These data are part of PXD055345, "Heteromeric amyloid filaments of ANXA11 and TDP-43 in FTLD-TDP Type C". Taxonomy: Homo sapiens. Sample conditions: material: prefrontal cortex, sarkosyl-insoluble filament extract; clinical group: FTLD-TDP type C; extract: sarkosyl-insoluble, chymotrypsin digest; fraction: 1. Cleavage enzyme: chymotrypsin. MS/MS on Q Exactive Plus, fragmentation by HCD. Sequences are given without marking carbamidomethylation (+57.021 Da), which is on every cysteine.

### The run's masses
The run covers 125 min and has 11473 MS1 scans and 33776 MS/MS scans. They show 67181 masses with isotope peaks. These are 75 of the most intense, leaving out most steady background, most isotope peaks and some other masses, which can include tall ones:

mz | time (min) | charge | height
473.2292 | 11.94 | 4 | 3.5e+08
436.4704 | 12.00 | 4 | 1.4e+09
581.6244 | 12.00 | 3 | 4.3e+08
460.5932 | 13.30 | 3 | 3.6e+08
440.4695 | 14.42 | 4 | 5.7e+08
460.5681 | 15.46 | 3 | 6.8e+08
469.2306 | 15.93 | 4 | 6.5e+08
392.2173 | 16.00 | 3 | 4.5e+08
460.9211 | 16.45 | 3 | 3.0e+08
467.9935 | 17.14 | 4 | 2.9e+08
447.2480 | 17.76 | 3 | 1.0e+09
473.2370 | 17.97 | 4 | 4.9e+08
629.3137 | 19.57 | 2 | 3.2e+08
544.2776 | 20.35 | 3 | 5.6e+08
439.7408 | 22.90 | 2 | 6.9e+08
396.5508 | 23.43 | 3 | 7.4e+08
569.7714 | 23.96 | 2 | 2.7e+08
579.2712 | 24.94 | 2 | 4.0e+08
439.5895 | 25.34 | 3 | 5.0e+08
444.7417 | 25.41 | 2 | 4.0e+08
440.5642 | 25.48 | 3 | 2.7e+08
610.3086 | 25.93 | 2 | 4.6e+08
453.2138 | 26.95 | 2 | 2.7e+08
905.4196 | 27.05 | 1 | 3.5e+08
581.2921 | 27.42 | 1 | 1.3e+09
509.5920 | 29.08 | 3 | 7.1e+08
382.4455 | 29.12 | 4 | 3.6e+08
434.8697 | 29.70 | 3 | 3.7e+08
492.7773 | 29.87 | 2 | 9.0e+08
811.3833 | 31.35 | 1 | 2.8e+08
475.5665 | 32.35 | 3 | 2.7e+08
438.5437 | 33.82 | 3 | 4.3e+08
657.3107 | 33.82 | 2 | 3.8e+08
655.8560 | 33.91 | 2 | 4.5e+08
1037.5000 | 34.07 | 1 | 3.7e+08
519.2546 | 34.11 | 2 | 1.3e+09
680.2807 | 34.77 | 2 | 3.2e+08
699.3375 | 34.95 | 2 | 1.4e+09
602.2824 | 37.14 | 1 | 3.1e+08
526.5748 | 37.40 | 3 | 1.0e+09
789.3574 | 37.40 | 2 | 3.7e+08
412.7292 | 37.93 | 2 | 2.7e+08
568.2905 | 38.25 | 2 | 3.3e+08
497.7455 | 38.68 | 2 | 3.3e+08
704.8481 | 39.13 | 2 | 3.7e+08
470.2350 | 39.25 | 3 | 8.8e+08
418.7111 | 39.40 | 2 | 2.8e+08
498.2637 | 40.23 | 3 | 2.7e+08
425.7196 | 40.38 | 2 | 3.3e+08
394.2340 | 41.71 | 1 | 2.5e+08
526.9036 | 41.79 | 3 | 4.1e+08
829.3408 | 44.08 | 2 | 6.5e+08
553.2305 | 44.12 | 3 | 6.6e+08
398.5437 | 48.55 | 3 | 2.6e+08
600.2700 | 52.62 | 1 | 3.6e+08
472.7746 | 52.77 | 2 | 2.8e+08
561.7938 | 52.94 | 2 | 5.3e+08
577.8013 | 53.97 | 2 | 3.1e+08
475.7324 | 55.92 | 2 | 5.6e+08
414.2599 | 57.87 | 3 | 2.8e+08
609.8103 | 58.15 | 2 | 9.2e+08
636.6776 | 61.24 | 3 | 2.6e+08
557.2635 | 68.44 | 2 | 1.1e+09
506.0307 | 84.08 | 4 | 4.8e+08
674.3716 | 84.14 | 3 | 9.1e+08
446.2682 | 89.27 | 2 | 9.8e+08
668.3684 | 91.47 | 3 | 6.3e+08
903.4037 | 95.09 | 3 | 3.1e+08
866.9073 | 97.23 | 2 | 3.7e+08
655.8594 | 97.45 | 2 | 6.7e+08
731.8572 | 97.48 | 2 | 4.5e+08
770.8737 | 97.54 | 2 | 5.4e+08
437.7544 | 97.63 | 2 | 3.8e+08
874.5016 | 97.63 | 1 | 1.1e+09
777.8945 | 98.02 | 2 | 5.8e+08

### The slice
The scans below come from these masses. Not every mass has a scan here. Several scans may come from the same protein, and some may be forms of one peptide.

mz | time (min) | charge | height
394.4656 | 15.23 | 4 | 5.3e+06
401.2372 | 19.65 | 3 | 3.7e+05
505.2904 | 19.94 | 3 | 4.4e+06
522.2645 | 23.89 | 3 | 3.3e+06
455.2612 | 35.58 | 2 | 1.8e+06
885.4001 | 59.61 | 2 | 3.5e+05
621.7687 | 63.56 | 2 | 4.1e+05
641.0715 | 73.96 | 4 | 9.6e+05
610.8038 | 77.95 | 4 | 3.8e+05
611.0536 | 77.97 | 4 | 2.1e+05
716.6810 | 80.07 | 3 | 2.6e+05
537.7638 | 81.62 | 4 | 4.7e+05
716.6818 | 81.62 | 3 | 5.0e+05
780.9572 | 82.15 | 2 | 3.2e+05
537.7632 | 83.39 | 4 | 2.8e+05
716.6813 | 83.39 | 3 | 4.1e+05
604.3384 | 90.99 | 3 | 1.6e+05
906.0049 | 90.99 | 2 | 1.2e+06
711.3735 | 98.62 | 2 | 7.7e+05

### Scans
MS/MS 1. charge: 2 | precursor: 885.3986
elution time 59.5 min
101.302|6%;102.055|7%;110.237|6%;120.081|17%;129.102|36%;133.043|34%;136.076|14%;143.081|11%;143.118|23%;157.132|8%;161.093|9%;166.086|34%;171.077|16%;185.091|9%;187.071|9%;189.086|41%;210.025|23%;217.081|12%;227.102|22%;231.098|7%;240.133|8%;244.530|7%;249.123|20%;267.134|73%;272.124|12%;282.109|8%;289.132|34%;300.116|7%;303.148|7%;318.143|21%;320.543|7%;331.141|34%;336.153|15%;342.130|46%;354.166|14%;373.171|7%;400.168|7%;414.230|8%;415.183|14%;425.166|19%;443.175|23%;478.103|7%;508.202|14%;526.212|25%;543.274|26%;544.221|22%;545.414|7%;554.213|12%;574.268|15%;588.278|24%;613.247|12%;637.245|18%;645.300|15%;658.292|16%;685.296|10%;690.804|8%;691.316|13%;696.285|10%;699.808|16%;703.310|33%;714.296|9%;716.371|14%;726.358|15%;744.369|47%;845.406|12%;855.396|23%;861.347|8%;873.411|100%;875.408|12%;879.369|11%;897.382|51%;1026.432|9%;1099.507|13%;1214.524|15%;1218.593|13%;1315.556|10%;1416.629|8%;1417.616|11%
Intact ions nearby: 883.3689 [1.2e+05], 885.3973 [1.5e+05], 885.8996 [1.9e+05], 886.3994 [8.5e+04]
Peaks accounted for: 873.411 is b8; 267.134 is y2; 897.382 is y8; 744.369 is b7; 342.130 is internal PED; 189.086 is internal TS; 133.043 is C(cam) immonium; 166.086 is y1; 289.132 is internal CK; 331.141 is b3; 588.278 is b5; 443.175 is internal PEDT; 143.118 is a2; 855.396 is b8-H2O; 544.221 is internal PEDTT; 227.102 is internal EP; 249.123 is y2-H2O; 120.081 is F immonium; 658.292 is b12++; 171.077 is internal TS-H2O; 699.808 is b13-H2O++; 645.300 is b6; 1214.524 is b11; 336.153 is y3-H2O; 726.358 is b7-H2O; 716.371 is a7; 415.183 is internal EGVE; 354.166 is y3; 1099.507 is b10; 217.081 is internal DT; 879.369 is y8-H2O; 161.093 is internal TS-CO; 187.071 is internal EG; 1026.432 is y9; 1416.629 is b13; 414.230 is internal KEGV; 102.055 is E immonium; 303.148 is a3
Proposed peptide: GLCKEGVEPEDTTSTF (99%)

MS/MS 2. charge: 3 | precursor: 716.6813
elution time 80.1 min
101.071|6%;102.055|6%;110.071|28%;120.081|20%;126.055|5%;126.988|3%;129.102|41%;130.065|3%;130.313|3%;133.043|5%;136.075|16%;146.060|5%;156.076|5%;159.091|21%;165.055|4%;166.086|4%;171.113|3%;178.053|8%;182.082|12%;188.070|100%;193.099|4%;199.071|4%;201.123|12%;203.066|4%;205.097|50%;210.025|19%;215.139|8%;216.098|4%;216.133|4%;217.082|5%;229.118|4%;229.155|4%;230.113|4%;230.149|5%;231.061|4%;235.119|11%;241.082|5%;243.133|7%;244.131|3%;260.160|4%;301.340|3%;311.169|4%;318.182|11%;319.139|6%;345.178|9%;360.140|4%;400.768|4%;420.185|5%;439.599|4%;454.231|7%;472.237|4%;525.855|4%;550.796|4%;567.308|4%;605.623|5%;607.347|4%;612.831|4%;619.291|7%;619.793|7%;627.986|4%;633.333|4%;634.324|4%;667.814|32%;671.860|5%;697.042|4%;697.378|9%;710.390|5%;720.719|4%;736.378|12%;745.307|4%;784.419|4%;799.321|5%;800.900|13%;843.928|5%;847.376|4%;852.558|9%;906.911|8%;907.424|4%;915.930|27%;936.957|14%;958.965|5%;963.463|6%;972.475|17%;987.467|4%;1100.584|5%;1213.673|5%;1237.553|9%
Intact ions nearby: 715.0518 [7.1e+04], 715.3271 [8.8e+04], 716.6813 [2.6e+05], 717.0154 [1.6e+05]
Peaks accounted for: 205.097 is y1; 915.930 is b16++; 159.091 is W immonium; 972.475 is b17++; 800.900 is b14++; 736.378 is b13++; 318.182 is y2; 345.178 is b3; 906.911 is b16-H2O++; 963.463 is b17-H2O++; 102.055 is E immonium; 1213.673 is b11; 671.860 is b12++; 1100.584 is b10; 230.149 is b2; 907.424 is b16-NH3++; 550.796 is b10++; 607.347 is b11++
Proposed peptide: KTDGKEKEAILEEEDDLW (99%)

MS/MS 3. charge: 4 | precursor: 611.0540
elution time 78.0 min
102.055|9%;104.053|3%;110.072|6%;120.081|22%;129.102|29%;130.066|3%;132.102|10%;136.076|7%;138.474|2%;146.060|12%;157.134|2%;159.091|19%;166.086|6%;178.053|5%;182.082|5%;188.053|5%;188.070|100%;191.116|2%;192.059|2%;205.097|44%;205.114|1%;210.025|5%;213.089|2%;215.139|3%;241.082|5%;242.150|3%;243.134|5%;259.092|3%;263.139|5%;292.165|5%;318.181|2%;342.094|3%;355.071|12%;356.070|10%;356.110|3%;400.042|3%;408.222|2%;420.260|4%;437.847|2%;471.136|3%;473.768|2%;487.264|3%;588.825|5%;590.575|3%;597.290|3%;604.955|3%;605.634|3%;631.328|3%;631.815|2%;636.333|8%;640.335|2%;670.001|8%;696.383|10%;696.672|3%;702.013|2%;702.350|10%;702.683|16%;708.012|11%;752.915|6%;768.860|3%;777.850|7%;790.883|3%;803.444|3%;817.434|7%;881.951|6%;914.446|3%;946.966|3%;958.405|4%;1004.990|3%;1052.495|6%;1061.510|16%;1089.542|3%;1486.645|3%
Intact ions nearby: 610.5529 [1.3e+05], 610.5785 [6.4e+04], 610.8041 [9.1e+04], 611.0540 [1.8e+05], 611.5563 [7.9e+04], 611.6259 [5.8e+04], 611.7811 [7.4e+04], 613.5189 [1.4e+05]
Peaks accounted for: 205.097 is y1; 159.091 is W immonium; 1061.510 is b18++; 708.012 is b18+++; 696.383 is b12++; 102.055 is E immonium; 636.333 is b5; 136.076 is Y immonium; 817.434 is b14++; 1052.495 is b18-H2O++; 752.915 is b13++; 292.165 is b2; 420.260 is b3; 803.444 is b7-H2O; 631.328 is b16+++; 318.181 is y2
Proposed peptide: KYKTDGKEKEAILEEEDDLW selected as M+2 (99%)

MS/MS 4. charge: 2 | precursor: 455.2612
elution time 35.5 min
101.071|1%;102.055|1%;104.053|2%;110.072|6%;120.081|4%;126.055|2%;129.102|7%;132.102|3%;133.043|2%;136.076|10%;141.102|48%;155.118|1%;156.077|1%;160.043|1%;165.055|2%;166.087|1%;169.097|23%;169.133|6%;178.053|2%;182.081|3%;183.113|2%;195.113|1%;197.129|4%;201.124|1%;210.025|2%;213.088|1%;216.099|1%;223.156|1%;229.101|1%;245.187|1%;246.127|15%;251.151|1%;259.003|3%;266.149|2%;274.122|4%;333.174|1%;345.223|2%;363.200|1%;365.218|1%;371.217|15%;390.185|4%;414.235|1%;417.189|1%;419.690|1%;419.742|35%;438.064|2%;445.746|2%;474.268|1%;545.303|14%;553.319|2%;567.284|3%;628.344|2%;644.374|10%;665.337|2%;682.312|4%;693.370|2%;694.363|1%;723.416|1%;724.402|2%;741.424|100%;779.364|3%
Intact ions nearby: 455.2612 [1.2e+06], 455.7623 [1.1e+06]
Peaks accounted for: 741.424 is y7; 141.102 is a2; 419.742 is y8++; 169.097 is b2; 371.217 is y7++; 545.303 is y5; 644.374 is y6; 169.133 is internal PV-CO; 197.129 is internal PV; 132.102 is y1; 724.402 is y7-NH3; 266.149 is b3; 345.223 is y3; 723.416 is y7-H2O; 474.268 is y4; 102.055 is E immonium; 195.113 is internal PP; 365.218 is b4
Proposed peptide: APPVAERGL (99%)

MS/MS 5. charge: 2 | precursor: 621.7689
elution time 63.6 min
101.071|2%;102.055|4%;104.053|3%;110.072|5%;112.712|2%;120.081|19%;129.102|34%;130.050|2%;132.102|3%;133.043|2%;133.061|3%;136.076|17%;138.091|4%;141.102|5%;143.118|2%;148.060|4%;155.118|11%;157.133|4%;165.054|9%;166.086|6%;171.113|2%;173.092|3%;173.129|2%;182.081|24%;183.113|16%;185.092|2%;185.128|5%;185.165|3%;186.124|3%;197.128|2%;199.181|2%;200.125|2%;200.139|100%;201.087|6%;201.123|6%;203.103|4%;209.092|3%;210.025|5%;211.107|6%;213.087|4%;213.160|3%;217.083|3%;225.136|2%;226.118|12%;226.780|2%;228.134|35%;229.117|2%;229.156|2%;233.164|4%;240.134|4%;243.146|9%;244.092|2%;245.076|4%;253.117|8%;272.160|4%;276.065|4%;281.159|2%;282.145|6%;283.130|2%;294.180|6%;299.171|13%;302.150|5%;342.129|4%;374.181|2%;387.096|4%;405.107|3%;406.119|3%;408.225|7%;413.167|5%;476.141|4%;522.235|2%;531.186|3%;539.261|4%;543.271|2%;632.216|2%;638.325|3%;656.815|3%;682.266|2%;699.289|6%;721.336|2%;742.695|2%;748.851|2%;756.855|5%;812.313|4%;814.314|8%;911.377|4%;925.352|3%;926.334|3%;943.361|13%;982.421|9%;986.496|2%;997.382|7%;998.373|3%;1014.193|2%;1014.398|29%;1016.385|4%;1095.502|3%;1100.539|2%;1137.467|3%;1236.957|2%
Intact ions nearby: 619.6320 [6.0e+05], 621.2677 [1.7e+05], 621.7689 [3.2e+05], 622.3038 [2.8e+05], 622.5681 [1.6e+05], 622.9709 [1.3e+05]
Peaks accounted for: 200.139 is a2; 228.134 is b2; 1014.398 is y8; 120.081 is F immonium; 943.361 is y7; 299.171 is b3; 243.146 is internal NK; 814.314 is y6; 408.225 is y3; 997.382 is y8-NH3; 294.180 is y2; 699.289 is y5; 211.107 is b2-NH3; 166.086 is y1; 282.145 is b3-NH3; 201.087 is internal AE; 185.128 is internal LA; 157.133 is internal LA-CO; 245.076 is internal ED; 276.065 is internal DC; 539.261 is y4; 102.055 is E immonium; 387.096 is internal EDC-H2O; 476.141 is internal AEDC; 173.092 is internal AE-CO; 406.119 is internal CMN; 104.053 is M immonium; 926.334 is y7-NH3; 217.083 is internal ED-CO; 925.352 is y7-H2O; 405.107 is internal EDC; 682.266 is y5-NH3; 281.159 is b3-H2O; 133.043 is C(cam) immonium; 522.235 is y4-NH3
Proposed peptide: NLAEDCMNKF selected as M+1 (99%)

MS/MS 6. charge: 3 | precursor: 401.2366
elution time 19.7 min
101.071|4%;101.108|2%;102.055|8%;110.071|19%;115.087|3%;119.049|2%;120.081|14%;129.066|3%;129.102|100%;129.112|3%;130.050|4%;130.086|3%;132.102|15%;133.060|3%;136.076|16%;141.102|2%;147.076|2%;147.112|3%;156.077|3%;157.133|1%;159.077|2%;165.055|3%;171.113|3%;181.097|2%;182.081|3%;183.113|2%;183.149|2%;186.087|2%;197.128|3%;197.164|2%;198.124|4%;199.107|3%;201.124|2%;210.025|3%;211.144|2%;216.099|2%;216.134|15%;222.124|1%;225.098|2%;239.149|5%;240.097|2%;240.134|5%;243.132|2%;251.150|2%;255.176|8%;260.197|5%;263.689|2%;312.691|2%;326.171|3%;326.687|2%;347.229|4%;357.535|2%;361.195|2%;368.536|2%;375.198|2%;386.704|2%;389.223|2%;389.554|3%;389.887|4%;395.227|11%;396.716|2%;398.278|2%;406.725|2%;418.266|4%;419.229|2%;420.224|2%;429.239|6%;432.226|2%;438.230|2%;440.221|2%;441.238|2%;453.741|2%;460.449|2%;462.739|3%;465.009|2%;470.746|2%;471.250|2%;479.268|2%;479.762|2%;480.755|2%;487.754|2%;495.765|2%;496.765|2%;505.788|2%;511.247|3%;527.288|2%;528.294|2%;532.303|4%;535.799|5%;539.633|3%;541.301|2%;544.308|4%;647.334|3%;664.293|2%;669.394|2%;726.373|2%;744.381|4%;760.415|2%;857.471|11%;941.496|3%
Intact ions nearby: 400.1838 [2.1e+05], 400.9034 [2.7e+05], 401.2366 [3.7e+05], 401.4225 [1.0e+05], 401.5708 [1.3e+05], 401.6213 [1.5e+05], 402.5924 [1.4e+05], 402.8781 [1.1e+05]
Peaks accounted for: 132.102 is y1; 216.134 is b2; 395.227 is prec-NH3+++; 857.471 is y8; 429.239 is y8++; 260.197 is y2; 347.229 is y3; 418.266 is y4; 198.124 is b2-H2O; 532.303 is y5; 199.107 is b2-NH3; 462.739 is b9-NH3++; 326.171 is internal PLD; 647.334 is y6; 941.496 is b9; 511.247 is internal PLDNA; 528.294 is y10-NH3++; 326.687 is b6-NH3++; 471.250 is b9++; 101.108 is a1; 419.229 is b8-NH3++; 669.394 is b6; 760.415 is y7; 201.124 is y4-NH3++
Proposed peptide: KSKPLDNASKL selected as M+1 (99%)

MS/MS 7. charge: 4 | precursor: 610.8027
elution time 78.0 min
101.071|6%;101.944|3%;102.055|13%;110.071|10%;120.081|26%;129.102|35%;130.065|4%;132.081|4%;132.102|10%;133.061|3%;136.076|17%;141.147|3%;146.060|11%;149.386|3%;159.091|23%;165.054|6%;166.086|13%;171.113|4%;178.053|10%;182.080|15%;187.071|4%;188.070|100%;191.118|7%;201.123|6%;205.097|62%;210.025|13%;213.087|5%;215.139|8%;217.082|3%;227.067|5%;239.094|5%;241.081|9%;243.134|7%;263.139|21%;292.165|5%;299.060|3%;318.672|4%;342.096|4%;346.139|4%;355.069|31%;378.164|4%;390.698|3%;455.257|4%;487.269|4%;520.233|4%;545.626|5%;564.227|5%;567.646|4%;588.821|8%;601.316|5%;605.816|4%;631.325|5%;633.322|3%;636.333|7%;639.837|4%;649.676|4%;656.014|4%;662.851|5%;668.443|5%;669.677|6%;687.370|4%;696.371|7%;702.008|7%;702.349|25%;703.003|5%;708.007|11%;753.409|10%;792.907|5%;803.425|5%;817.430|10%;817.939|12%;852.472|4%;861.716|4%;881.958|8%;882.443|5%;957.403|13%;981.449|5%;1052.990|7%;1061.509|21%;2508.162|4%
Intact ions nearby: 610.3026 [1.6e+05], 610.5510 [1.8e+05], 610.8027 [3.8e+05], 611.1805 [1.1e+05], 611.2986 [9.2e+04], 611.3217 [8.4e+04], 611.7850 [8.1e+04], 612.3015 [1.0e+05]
Peaks accounted for: 205.097 is y1; 159.091 is W immonium; 1061.509 is b18++; 136.076 is Y immonium; 102.055 is E immonium; 817.939 is b14++ isotope; 708.007 is b18+++; 817.430 is b14++; 881.958 is b15++; 696.371 is b12++; 636.333 is b5; 1052.990 is b18-NH3++; 669.677 is b17+++; 631.325 is b16+++; 292.165 is b2; 639.837 is b11++; 318.672 is b5++; 687.370 is b12-H2O++
Proposed peptide: KYKTDGKEKEAILEEEDDLW selected as M+1 (99%)

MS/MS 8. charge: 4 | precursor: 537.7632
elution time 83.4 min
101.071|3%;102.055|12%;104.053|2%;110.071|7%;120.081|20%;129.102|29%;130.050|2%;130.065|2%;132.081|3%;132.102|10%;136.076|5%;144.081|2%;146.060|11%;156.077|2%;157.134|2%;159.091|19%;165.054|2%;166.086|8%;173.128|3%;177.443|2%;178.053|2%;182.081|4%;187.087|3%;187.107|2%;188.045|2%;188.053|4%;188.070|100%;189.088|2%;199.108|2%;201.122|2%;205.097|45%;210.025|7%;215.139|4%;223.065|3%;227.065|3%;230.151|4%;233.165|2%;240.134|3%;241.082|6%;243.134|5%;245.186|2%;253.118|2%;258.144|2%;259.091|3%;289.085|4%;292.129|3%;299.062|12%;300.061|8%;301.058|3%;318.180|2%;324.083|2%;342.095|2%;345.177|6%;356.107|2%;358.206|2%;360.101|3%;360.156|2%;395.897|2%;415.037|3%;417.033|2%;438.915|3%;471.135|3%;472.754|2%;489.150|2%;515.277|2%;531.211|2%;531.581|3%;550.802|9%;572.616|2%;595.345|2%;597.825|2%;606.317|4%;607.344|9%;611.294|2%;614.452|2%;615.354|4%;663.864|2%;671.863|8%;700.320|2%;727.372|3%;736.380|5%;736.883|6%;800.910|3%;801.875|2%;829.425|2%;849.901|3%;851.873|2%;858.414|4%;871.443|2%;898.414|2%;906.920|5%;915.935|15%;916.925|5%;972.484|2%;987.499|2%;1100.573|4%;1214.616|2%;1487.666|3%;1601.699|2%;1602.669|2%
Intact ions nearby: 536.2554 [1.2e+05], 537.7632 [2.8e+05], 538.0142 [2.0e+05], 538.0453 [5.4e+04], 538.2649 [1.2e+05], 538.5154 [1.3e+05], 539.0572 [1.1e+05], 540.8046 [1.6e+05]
The same neutral mass as scan 2, in a different charge state, but 3 min later. The peaks in common include that scan's b11++, b12++, b13++, b14++, b16++, b17++, y1 and y2.
Peaks accounted for: 205.097 is y1; 159.091 is W immonium; 915.935 is b16++; 102.055 is E immonium; 607.344 is b11++; 550.802 is b10++; 671.863 is b12++; 345.177 is b3; 736.883 is b13++ isotope; 736.380 is b13++; 906.920 is b16-H2O++; 230.151 is b2; 858.414 is b15++; 1100.573 is b10; 187.087 is y1-H2O; 849.901 is b15-NH3++; 800.910 is b14++; 727.372 is b13-H2O++; 360.101 is internal EDD; 318.180 is y2; 342.095 is internal EDD-H2O; 987.499 is b9; 1601.699 is y13-NH3; 572.616 is b15+++; 972.484 is b17++
Proposed peptide: KTDGKEKEAILEEEDDLW (99%)

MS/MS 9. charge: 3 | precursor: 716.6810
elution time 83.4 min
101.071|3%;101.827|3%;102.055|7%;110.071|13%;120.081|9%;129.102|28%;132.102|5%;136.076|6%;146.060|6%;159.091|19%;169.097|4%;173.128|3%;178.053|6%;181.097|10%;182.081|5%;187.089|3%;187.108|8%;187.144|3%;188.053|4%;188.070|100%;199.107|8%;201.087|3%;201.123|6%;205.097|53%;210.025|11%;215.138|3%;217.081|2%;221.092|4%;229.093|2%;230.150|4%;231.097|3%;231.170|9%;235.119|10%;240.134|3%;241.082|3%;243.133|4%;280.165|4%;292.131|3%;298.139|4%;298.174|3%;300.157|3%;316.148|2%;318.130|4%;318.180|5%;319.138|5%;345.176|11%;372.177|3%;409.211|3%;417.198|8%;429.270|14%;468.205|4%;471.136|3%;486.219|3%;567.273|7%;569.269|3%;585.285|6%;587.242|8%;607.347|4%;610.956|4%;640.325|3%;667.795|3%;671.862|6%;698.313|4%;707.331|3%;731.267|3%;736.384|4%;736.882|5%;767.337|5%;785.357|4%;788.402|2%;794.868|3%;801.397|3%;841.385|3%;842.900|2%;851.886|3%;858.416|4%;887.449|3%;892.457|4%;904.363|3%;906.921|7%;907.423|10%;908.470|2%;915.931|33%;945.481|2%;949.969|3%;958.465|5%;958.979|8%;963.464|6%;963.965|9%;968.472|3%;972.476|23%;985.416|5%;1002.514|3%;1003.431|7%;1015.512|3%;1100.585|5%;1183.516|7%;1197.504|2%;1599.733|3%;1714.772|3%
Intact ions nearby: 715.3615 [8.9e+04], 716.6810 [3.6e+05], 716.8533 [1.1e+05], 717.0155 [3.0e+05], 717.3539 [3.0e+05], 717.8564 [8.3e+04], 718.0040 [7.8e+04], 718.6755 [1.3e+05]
Same precursor as scan 2, but 3 min later. Shared peaks include scan 2's b10, b11++, b12++, b13++, b16++, b17++, y1 and y2.
Peaks accounted for: 205.097 is y1; 915.931 is b16++; 972.476 is b17++; 159.091 is W immonium; 345.176 is b3; 907.423 is b16-NH3++; 963.965 is b17-NH3++; 102.055 is E immonium; 906.921 is b16-H2O++; 963.464 is b17-H2O++; 671.862 is b12++; 736.882 is b13++ isotope; 318.180 is y2; 1100.585 is b10; 858.416 is b15++; 230.150 is b2; 607.347 is b11++; 736.384 is b13++; 372.177 is internal LEE
Proposed peptide: KTDGKEKEAILEEEDDLW (99%)

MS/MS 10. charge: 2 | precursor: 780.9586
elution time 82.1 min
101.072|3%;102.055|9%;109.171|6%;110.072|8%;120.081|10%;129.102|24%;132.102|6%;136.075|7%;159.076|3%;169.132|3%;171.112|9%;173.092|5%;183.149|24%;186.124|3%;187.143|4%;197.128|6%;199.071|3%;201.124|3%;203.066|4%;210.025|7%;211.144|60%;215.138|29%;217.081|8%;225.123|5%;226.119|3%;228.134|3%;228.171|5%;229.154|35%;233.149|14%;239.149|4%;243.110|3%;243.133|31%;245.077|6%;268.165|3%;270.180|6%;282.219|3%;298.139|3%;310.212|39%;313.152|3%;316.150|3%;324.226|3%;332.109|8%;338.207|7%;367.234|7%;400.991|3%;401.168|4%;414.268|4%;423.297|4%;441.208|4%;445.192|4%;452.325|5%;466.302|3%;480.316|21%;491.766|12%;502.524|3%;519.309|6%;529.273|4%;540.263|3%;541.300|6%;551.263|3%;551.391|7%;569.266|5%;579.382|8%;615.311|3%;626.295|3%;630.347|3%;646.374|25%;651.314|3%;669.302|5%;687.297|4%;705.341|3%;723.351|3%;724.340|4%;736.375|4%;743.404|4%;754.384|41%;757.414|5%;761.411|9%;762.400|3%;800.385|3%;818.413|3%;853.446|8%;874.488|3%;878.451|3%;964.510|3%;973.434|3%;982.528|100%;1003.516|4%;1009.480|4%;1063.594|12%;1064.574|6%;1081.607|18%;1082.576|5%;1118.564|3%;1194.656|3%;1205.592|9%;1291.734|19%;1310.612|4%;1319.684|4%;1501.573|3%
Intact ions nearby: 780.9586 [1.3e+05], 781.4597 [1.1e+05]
Peaks accounted for: 982.528 is y9; 211.144 is y2-H2O; 310.212 is internal VPI; 229.154 is y2; 646.374 is y12++; 480.316 is b5; 1291.734 is y12; 1081.607 is y10; 1063.594 is y10-H2O; 491.766 is y9++; 171.112 is b2; 579.382 is b6; 367.234 is b4; 551.391 is a6; 1064.574 is y10-NH3; 541.300 is y10++; 132.102 is y1; 270.180 is b3; 452.325 is a5; 569.266 is internal PQSQQ; 757.414 is y7; 441.208 is internal PQSQ; 414.268 is y4; 874.488 is b9-NH3; 101.072 is Q immonium; 964.510 is y9-H2O; 313.152 is internal PQS
Proposed peptide: LGVPIVPQSQQGKPL (99%)

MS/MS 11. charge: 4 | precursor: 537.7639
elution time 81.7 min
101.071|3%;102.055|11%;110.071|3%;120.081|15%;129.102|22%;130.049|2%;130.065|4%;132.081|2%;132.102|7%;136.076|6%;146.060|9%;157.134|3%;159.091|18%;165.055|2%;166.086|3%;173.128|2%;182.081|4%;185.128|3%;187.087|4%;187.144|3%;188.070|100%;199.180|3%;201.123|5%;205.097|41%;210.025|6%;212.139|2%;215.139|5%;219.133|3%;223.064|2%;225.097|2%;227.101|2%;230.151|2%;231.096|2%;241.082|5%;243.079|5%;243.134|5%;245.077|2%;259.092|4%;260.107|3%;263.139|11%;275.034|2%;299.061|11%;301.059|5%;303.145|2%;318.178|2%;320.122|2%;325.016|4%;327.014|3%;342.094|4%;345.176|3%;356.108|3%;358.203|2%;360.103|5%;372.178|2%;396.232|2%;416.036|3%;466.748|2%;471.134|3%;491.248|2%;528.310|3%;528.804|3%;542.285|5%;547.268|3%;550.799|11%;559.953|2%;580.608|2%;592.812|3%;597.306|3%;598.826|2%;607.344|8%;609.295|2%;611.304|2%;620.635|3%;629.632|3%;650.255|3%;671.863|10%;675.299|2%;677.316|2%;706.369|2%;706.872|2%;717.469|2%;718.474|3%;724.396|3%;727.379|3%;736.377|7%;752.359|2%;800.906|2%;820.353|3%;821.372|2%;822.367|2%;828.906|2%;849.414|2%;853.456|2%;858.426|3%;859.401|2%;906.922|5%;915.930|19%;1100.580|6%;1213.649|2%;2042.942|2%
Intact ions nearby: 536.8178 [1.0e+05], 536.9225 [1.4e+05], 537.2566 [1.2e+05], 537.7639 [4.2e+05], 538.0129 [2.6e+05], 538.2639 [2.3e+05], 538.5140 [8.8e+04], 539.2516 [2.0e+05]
Same precursor as scan 8, but 2 min earlier. Shared peaks include scan 8's b11++, b12++, b13++, b14++, b15++, b16++, y1 and y2.
Peaks accounted for: 205.097 is y1; 915.930 is b16++; 159.091 is W immonium; 102.055 is E immonium; 550.799 is b10++; 671.863 is b12++; 607.344 is b11++; 736.377 is b13++; 1100.580 is b10; 906.922 is b16-H2O++; 360.103 is internal EDD; 542.285 is b10-NH3++; 187.087 is y1-H2O; 342.094 is internal EDD-H2O; 727.379 is b13-H2O++; 345.176 is b3; 858.426 is b15++; 230.151 is b2; 849.414 is b15-H2O++; 598.826 is b11-NH3++; 318.178 is y2; 800.906 is b14++; 372.178 is internal LEE; 212.139 is b2-H2O
Proposed peptide: KTDGKEKEAILEEEDDLW (99%)

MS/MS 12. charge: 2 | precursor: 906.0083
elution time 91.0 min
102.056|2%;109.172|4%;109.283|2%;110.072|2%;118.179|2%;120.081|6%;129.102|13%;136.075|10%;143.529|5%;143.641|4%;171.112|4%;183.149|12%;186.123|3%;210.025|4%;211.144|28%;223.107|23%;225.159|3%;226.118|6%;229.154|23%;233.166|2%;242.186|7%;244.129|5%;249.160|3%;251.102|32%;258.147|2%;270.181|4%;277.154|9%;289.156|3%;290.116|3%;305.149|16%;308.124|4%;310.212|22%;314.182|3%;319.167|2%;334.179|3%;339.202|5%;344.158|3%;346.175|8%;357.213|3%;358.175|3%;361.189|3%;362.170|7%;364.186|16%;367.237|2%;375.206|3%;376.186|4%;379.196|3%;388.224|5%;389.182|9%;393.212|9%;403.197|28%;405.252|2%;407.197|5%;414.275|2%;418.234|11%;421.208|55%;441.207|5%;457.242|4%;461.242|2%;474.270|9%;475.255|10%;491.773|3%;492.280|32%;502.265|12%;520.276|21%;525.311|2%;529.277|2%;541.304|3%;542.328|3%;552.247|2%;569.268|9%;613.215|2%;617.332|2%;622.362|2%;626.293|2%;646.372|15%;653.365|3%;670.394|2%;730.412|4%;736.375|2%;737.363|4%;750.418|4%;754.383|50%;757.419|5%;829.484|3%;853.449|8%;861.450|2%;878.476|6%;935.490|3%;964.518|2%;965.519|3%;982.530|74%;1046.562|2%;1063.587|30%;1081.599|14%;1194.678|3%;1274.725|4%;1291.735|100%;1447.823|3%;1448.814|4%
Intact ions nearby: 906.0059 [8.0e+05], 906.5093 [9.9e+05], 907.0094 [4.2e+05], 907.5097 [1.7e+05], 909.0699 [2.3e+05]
Relative to scan 10, this peptide measures about 250.10 Da heavier. The peaks in common include scan 10's y4, y7, y9, y9++, y10, y10++, y12 and y12++. Shifted by that mass: that scan's b2 to 421.208 (b4 here), b3 to 520.276 (b5 here), b4 to 617.332 (b6 here), b5 to 730.412 (b7 here), b6 to 829.484 (b8 here).
Peaks accounted for: 1291.735 is y12; 982.530 is y9; 421.208 is b4; 251.102 is b2; 492.280 is a5; 1063.587 is y10-H2O; 403.197 is b4-H2O; 211.144 is y2-H2O; 229.154 is y2; 223.107 is a2; 310.212 is internal VPI; 520.276 is b5; 364.186 is b3; 646.372 is y12++; 1081.599 is y10; 502.265 is b5-H2O; 136.075 is Y immonium; 277.154 is internal YL; 569.268 is internal PQSQQ; 393.212 is a4; 346.175 is b3-H2O; 226.118 is internal PQ; 757.419 is y7; 441.207 is internal PQSQ; 270.181 is internal LGV; 171.112 is internal LG; 730.412 is b7; 314.182 is internal QGK; 249.160 is internal YL-CO; 186.123 is internal GK; 1194.678 is y11; 344.158 is internal QSQ; 829.484 is b8; 491.773 is y9++; 1447.823 is y14; 541.304 is y10++; 334.179 is internal YLG; 542.328 is y5; 653.365 is y6-NH3; 964.518 is y9-H2O; 414.275 is y4; 670.394 is y6; 617.332 is b6
Proposed peptide: SYLGVPIVPQSQQGKPL (99%)

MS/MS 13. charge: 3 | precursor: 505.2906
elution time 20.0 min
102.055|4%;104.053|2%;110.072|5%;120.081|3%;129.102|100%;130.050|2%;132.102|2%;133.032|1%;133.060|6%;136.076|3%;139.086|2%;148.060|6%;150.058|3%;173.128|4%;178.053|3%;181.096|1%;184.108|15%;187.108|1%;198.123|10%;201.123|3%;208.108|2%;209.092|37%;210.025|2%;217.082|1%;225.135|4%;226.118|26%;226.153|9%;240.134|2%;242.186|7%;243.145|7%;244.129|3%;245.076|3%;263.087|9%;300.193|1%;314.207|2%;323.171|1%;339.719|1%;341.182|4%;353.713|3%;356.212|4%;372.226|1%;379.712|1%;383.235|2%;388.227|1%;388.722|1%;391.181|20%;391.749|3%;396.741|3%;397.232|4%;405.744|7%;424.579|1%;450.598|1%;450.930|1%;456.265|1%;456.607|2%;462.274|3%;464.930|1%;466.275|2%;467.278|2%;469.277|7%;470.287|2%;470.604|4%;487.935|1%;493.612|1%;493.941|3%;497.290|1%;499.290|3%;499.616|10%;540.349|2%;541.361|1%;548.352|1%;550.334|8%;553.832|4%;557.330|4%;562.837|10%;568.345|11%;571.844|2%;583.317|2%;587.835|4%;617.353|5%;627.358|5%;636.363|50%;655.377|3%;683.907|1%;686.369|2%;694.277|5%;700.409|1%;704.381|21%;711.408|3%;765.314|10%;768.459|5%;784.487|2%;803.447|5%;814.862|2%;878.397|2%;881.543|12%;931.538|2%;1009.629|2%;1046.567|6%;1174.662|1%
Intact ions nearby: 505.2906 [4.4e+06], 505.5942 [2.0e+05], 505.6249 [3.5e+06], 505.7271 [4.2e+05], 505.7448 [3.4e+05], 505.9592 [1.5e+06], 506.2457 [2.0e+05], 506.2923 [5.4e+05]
Peaks accounted for: 636.363 is y11++; 226.118 is b2-NH3; 704.381 is y6; 391.181 is y3; 568.345 is internal PKDKV; 499.616 is prec-NH3+++; 263.087 is y2; 469.277 is internal KPKD; 405.744 is b7++; 243.145 is b2; 1046.567 is y9; 148.060 is y1; 627.358 is y11-H2O++; 803.447 is y7; 617.353 is y5; 225.135 is b2-H2O; 341.182 is internal PKD; 397.232 is b7-NH3++; 587.835 is y10++; 553.832 is b10-NH3++; 356.212 is b6++; 102.055 is E immonium; 499.290 is prec-H2O+++; 655.377 is internal PKDKVS; 711.408 is b6; 245.076 is y2-H2O; 396.741 is b7-H2O++; 467.278 is y12+++; 583.317 is b5; 466.275 is y8++; 130.050 is y1-H2O; 931.538 is y8; 686.369 is y6-H2O; 314.207 is internal SLI; 700.409 is y12++; 424.579 is y11+++; 300.193 is internal VSL; 323.171 is b3-NH3; 497.290 is b9-NH3++; 1174.662 is y10; 372.226 is internal KDK; 683.907 is b12++
Proposed peptide: NKPKDKVSLIKDE (99%)

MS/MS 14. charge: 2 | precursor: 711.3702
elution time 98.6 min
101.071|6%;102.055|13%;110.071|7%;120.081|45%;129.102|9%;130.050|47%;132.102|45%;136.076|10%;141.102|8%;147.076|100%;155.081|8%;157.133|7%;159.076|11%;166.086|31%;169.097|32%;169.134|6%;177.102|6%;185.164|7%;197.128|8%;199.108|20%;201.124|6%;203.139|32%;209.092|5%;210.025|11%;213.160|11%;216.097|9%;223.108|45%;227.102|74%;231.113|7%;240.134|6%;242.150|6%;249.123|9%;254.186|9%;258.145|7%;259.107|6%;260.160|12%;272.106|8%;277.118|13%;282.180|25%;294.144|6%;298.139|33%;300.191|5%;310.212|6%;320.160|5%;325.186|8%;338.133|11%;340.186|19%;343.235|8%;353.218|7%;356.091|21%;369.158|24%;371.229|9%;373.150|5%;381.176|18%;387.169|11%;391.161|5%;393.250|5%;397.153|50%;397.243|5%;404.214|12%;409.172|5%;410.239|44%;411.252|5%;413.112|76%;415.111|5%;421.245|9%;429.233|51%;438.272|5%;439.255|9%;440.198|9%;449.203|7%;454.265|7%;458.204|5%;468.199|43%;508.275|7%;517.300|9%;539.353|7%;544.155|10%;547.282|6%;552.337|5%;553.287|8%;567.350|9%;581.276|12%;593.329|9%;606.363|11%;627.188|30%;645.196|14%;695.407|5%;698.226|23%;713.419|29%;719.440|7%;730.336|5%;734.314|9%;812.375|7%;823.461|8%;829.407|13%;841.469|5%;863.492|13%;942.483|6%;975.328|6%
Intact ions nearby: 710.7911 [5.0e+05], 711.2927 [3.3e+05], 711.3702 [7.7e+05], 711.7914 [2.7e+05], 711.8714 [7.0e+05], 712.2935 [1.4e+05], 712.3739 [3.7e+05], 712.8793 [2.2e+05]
Peaks accounted for: 120.081 is F immonium; 223.108 is y2; 166.086 is y1; 381.176 is y4; 277.118 is b2; 829.407 is b7; 102.055 is a1; 593.329 is y6; 249.123 is a2; 812.375 is b7-NH3; 942.483 is b8; 294.144 is y3; 259.107 is b2-H2O; 391.161 is b3; 373.150 is b3-H2O; 730.336 is b6
Proposed peptide: EFNPELVLVSAGF (99%)

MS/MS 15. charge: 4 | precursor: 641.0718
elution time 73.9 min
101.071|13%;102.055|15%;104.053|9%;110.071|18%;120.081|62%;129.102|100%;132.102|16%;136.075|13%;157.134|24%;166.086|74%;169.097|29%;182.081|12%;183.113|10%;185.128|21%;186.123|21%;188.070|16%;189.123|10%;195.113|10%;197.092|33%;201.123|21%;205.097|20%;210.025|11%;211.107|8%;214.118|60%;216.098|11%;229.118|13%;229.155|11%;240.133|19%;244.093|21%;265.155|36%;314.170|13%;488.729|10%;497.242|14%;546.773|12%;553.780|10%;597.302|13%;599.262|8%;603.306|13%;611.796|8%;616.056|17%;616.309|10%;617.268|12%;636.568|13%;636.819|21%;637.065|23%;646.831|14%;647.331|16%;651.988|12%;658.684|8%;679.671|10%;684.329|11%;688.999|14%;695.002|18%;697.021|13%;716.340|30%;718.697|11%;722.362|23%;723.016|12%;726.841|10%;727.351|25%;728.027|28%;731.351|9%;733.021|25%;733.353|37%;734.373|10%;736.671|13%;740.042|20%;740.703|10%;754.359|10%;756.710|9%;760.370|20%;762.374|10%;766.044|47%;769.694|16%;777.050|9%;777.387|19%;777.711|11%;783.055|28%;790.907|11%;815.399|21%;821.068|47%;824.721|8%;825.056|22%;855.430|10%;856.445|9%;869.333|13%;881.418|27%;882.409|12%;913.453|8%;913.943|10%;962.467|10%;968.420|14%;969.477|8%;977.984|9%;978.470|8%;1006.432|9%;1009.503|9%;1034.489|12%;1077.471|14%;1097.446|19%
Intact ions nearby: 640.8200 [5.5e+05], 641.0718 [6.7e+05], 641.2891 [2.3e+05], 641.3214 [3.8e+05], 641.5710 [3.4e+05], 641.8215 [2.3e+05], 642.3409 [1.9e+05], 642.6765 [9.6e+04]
Peaks accounted for: 166.086 is y1; 120.081 is F immonium; 214.118 is b2; 265.155 is y2; 197.092 is b2-NH3; 881.418 is y8; 637.065 is prec-H2O++++ 2nd isotope; 186.123 is a2; 636.819 is prec-H2O++++ isotope; 110.071 is H immonium; 647.331 is b11++ isotope; 102.055 is E immonium; 497.242 is b8++; 646.831 is b11++; 636.568 is prec-H2O++++; 546.773 is b9++; 726.841 is y13-NH3++; 488.729 is b8-NH3++; 104.053 is M immonium; 1009.503 is y9
Proposed peptide: VNEEDHLRVISMEKGGNMKEVF (90%)

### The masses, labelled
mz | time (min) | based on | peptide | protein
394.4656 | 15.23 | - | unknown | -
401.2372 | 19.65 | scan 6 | KSKPLDNASKL selected as M+1 | STXBP3
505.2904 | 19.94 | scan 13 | NKPKDKVSLIKDE | STXBP3
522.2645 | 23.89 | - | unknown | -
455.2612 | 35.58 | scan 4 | APPVAERGL | STXBP3
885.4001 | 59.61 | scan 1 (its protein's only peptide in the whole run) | GLCKEGVEPEDTTSTF | SGK2 (rests on one peptide)
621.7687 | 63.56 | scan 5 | NLAEDCMNKF selected as M+1 | STXBP3
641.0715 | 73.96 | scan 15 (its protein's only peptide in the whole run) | VNEEDHLRVISMEKGGNMKEVF | CKM (rests on one peptide)
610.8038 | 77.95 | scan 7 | KYKTDGKEKEAILEEEDDLW selected as M+1 | STXBP3
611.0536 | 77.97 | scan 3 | KYKTDGKEKEAILEEEDDLW selected as M+2 | STXBP3
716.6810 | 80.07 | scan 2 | KTDGKEKEAILEEEDDLW | STXBP3
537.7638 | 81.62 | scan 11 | KTDGKEKEAILEEEDDLW | STXBP3
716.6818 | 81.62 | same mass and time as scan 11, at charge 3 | KTDGKEKEAILEEEDDLW | STXBP3
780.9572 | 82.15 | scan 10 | LGVPIVPQSQQGKPL | STXBP3
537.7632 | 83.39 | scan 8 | KTDGKEKEAILEEEDDLW | STXBP3
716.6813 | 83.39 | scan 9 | KTDGKEKEAILEEEDDLW | STXBP3
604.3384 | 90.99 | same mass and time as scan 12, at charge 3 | SYLGVPIVPQSQQGKPL | STXBP3
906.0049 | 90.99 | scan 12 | SYLGVPIVPQSQQGKPL | STXBP3
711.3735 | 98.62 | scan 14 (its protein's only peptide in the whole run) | EFNPELVLVSAGF | HDAC6 (rests on one peptide)

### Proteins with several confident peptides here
- Scans 2, 3, 4, 5, 6, 7, 8, 9, 10, 11, 12 and 13: 8 peptides of Syntaxin-binding protein 3 (STXBP3, O00186). These scans cover residues 2-10, 197-207, 270-289, 349-358, 443-459 and 580-592 of its 592 residues.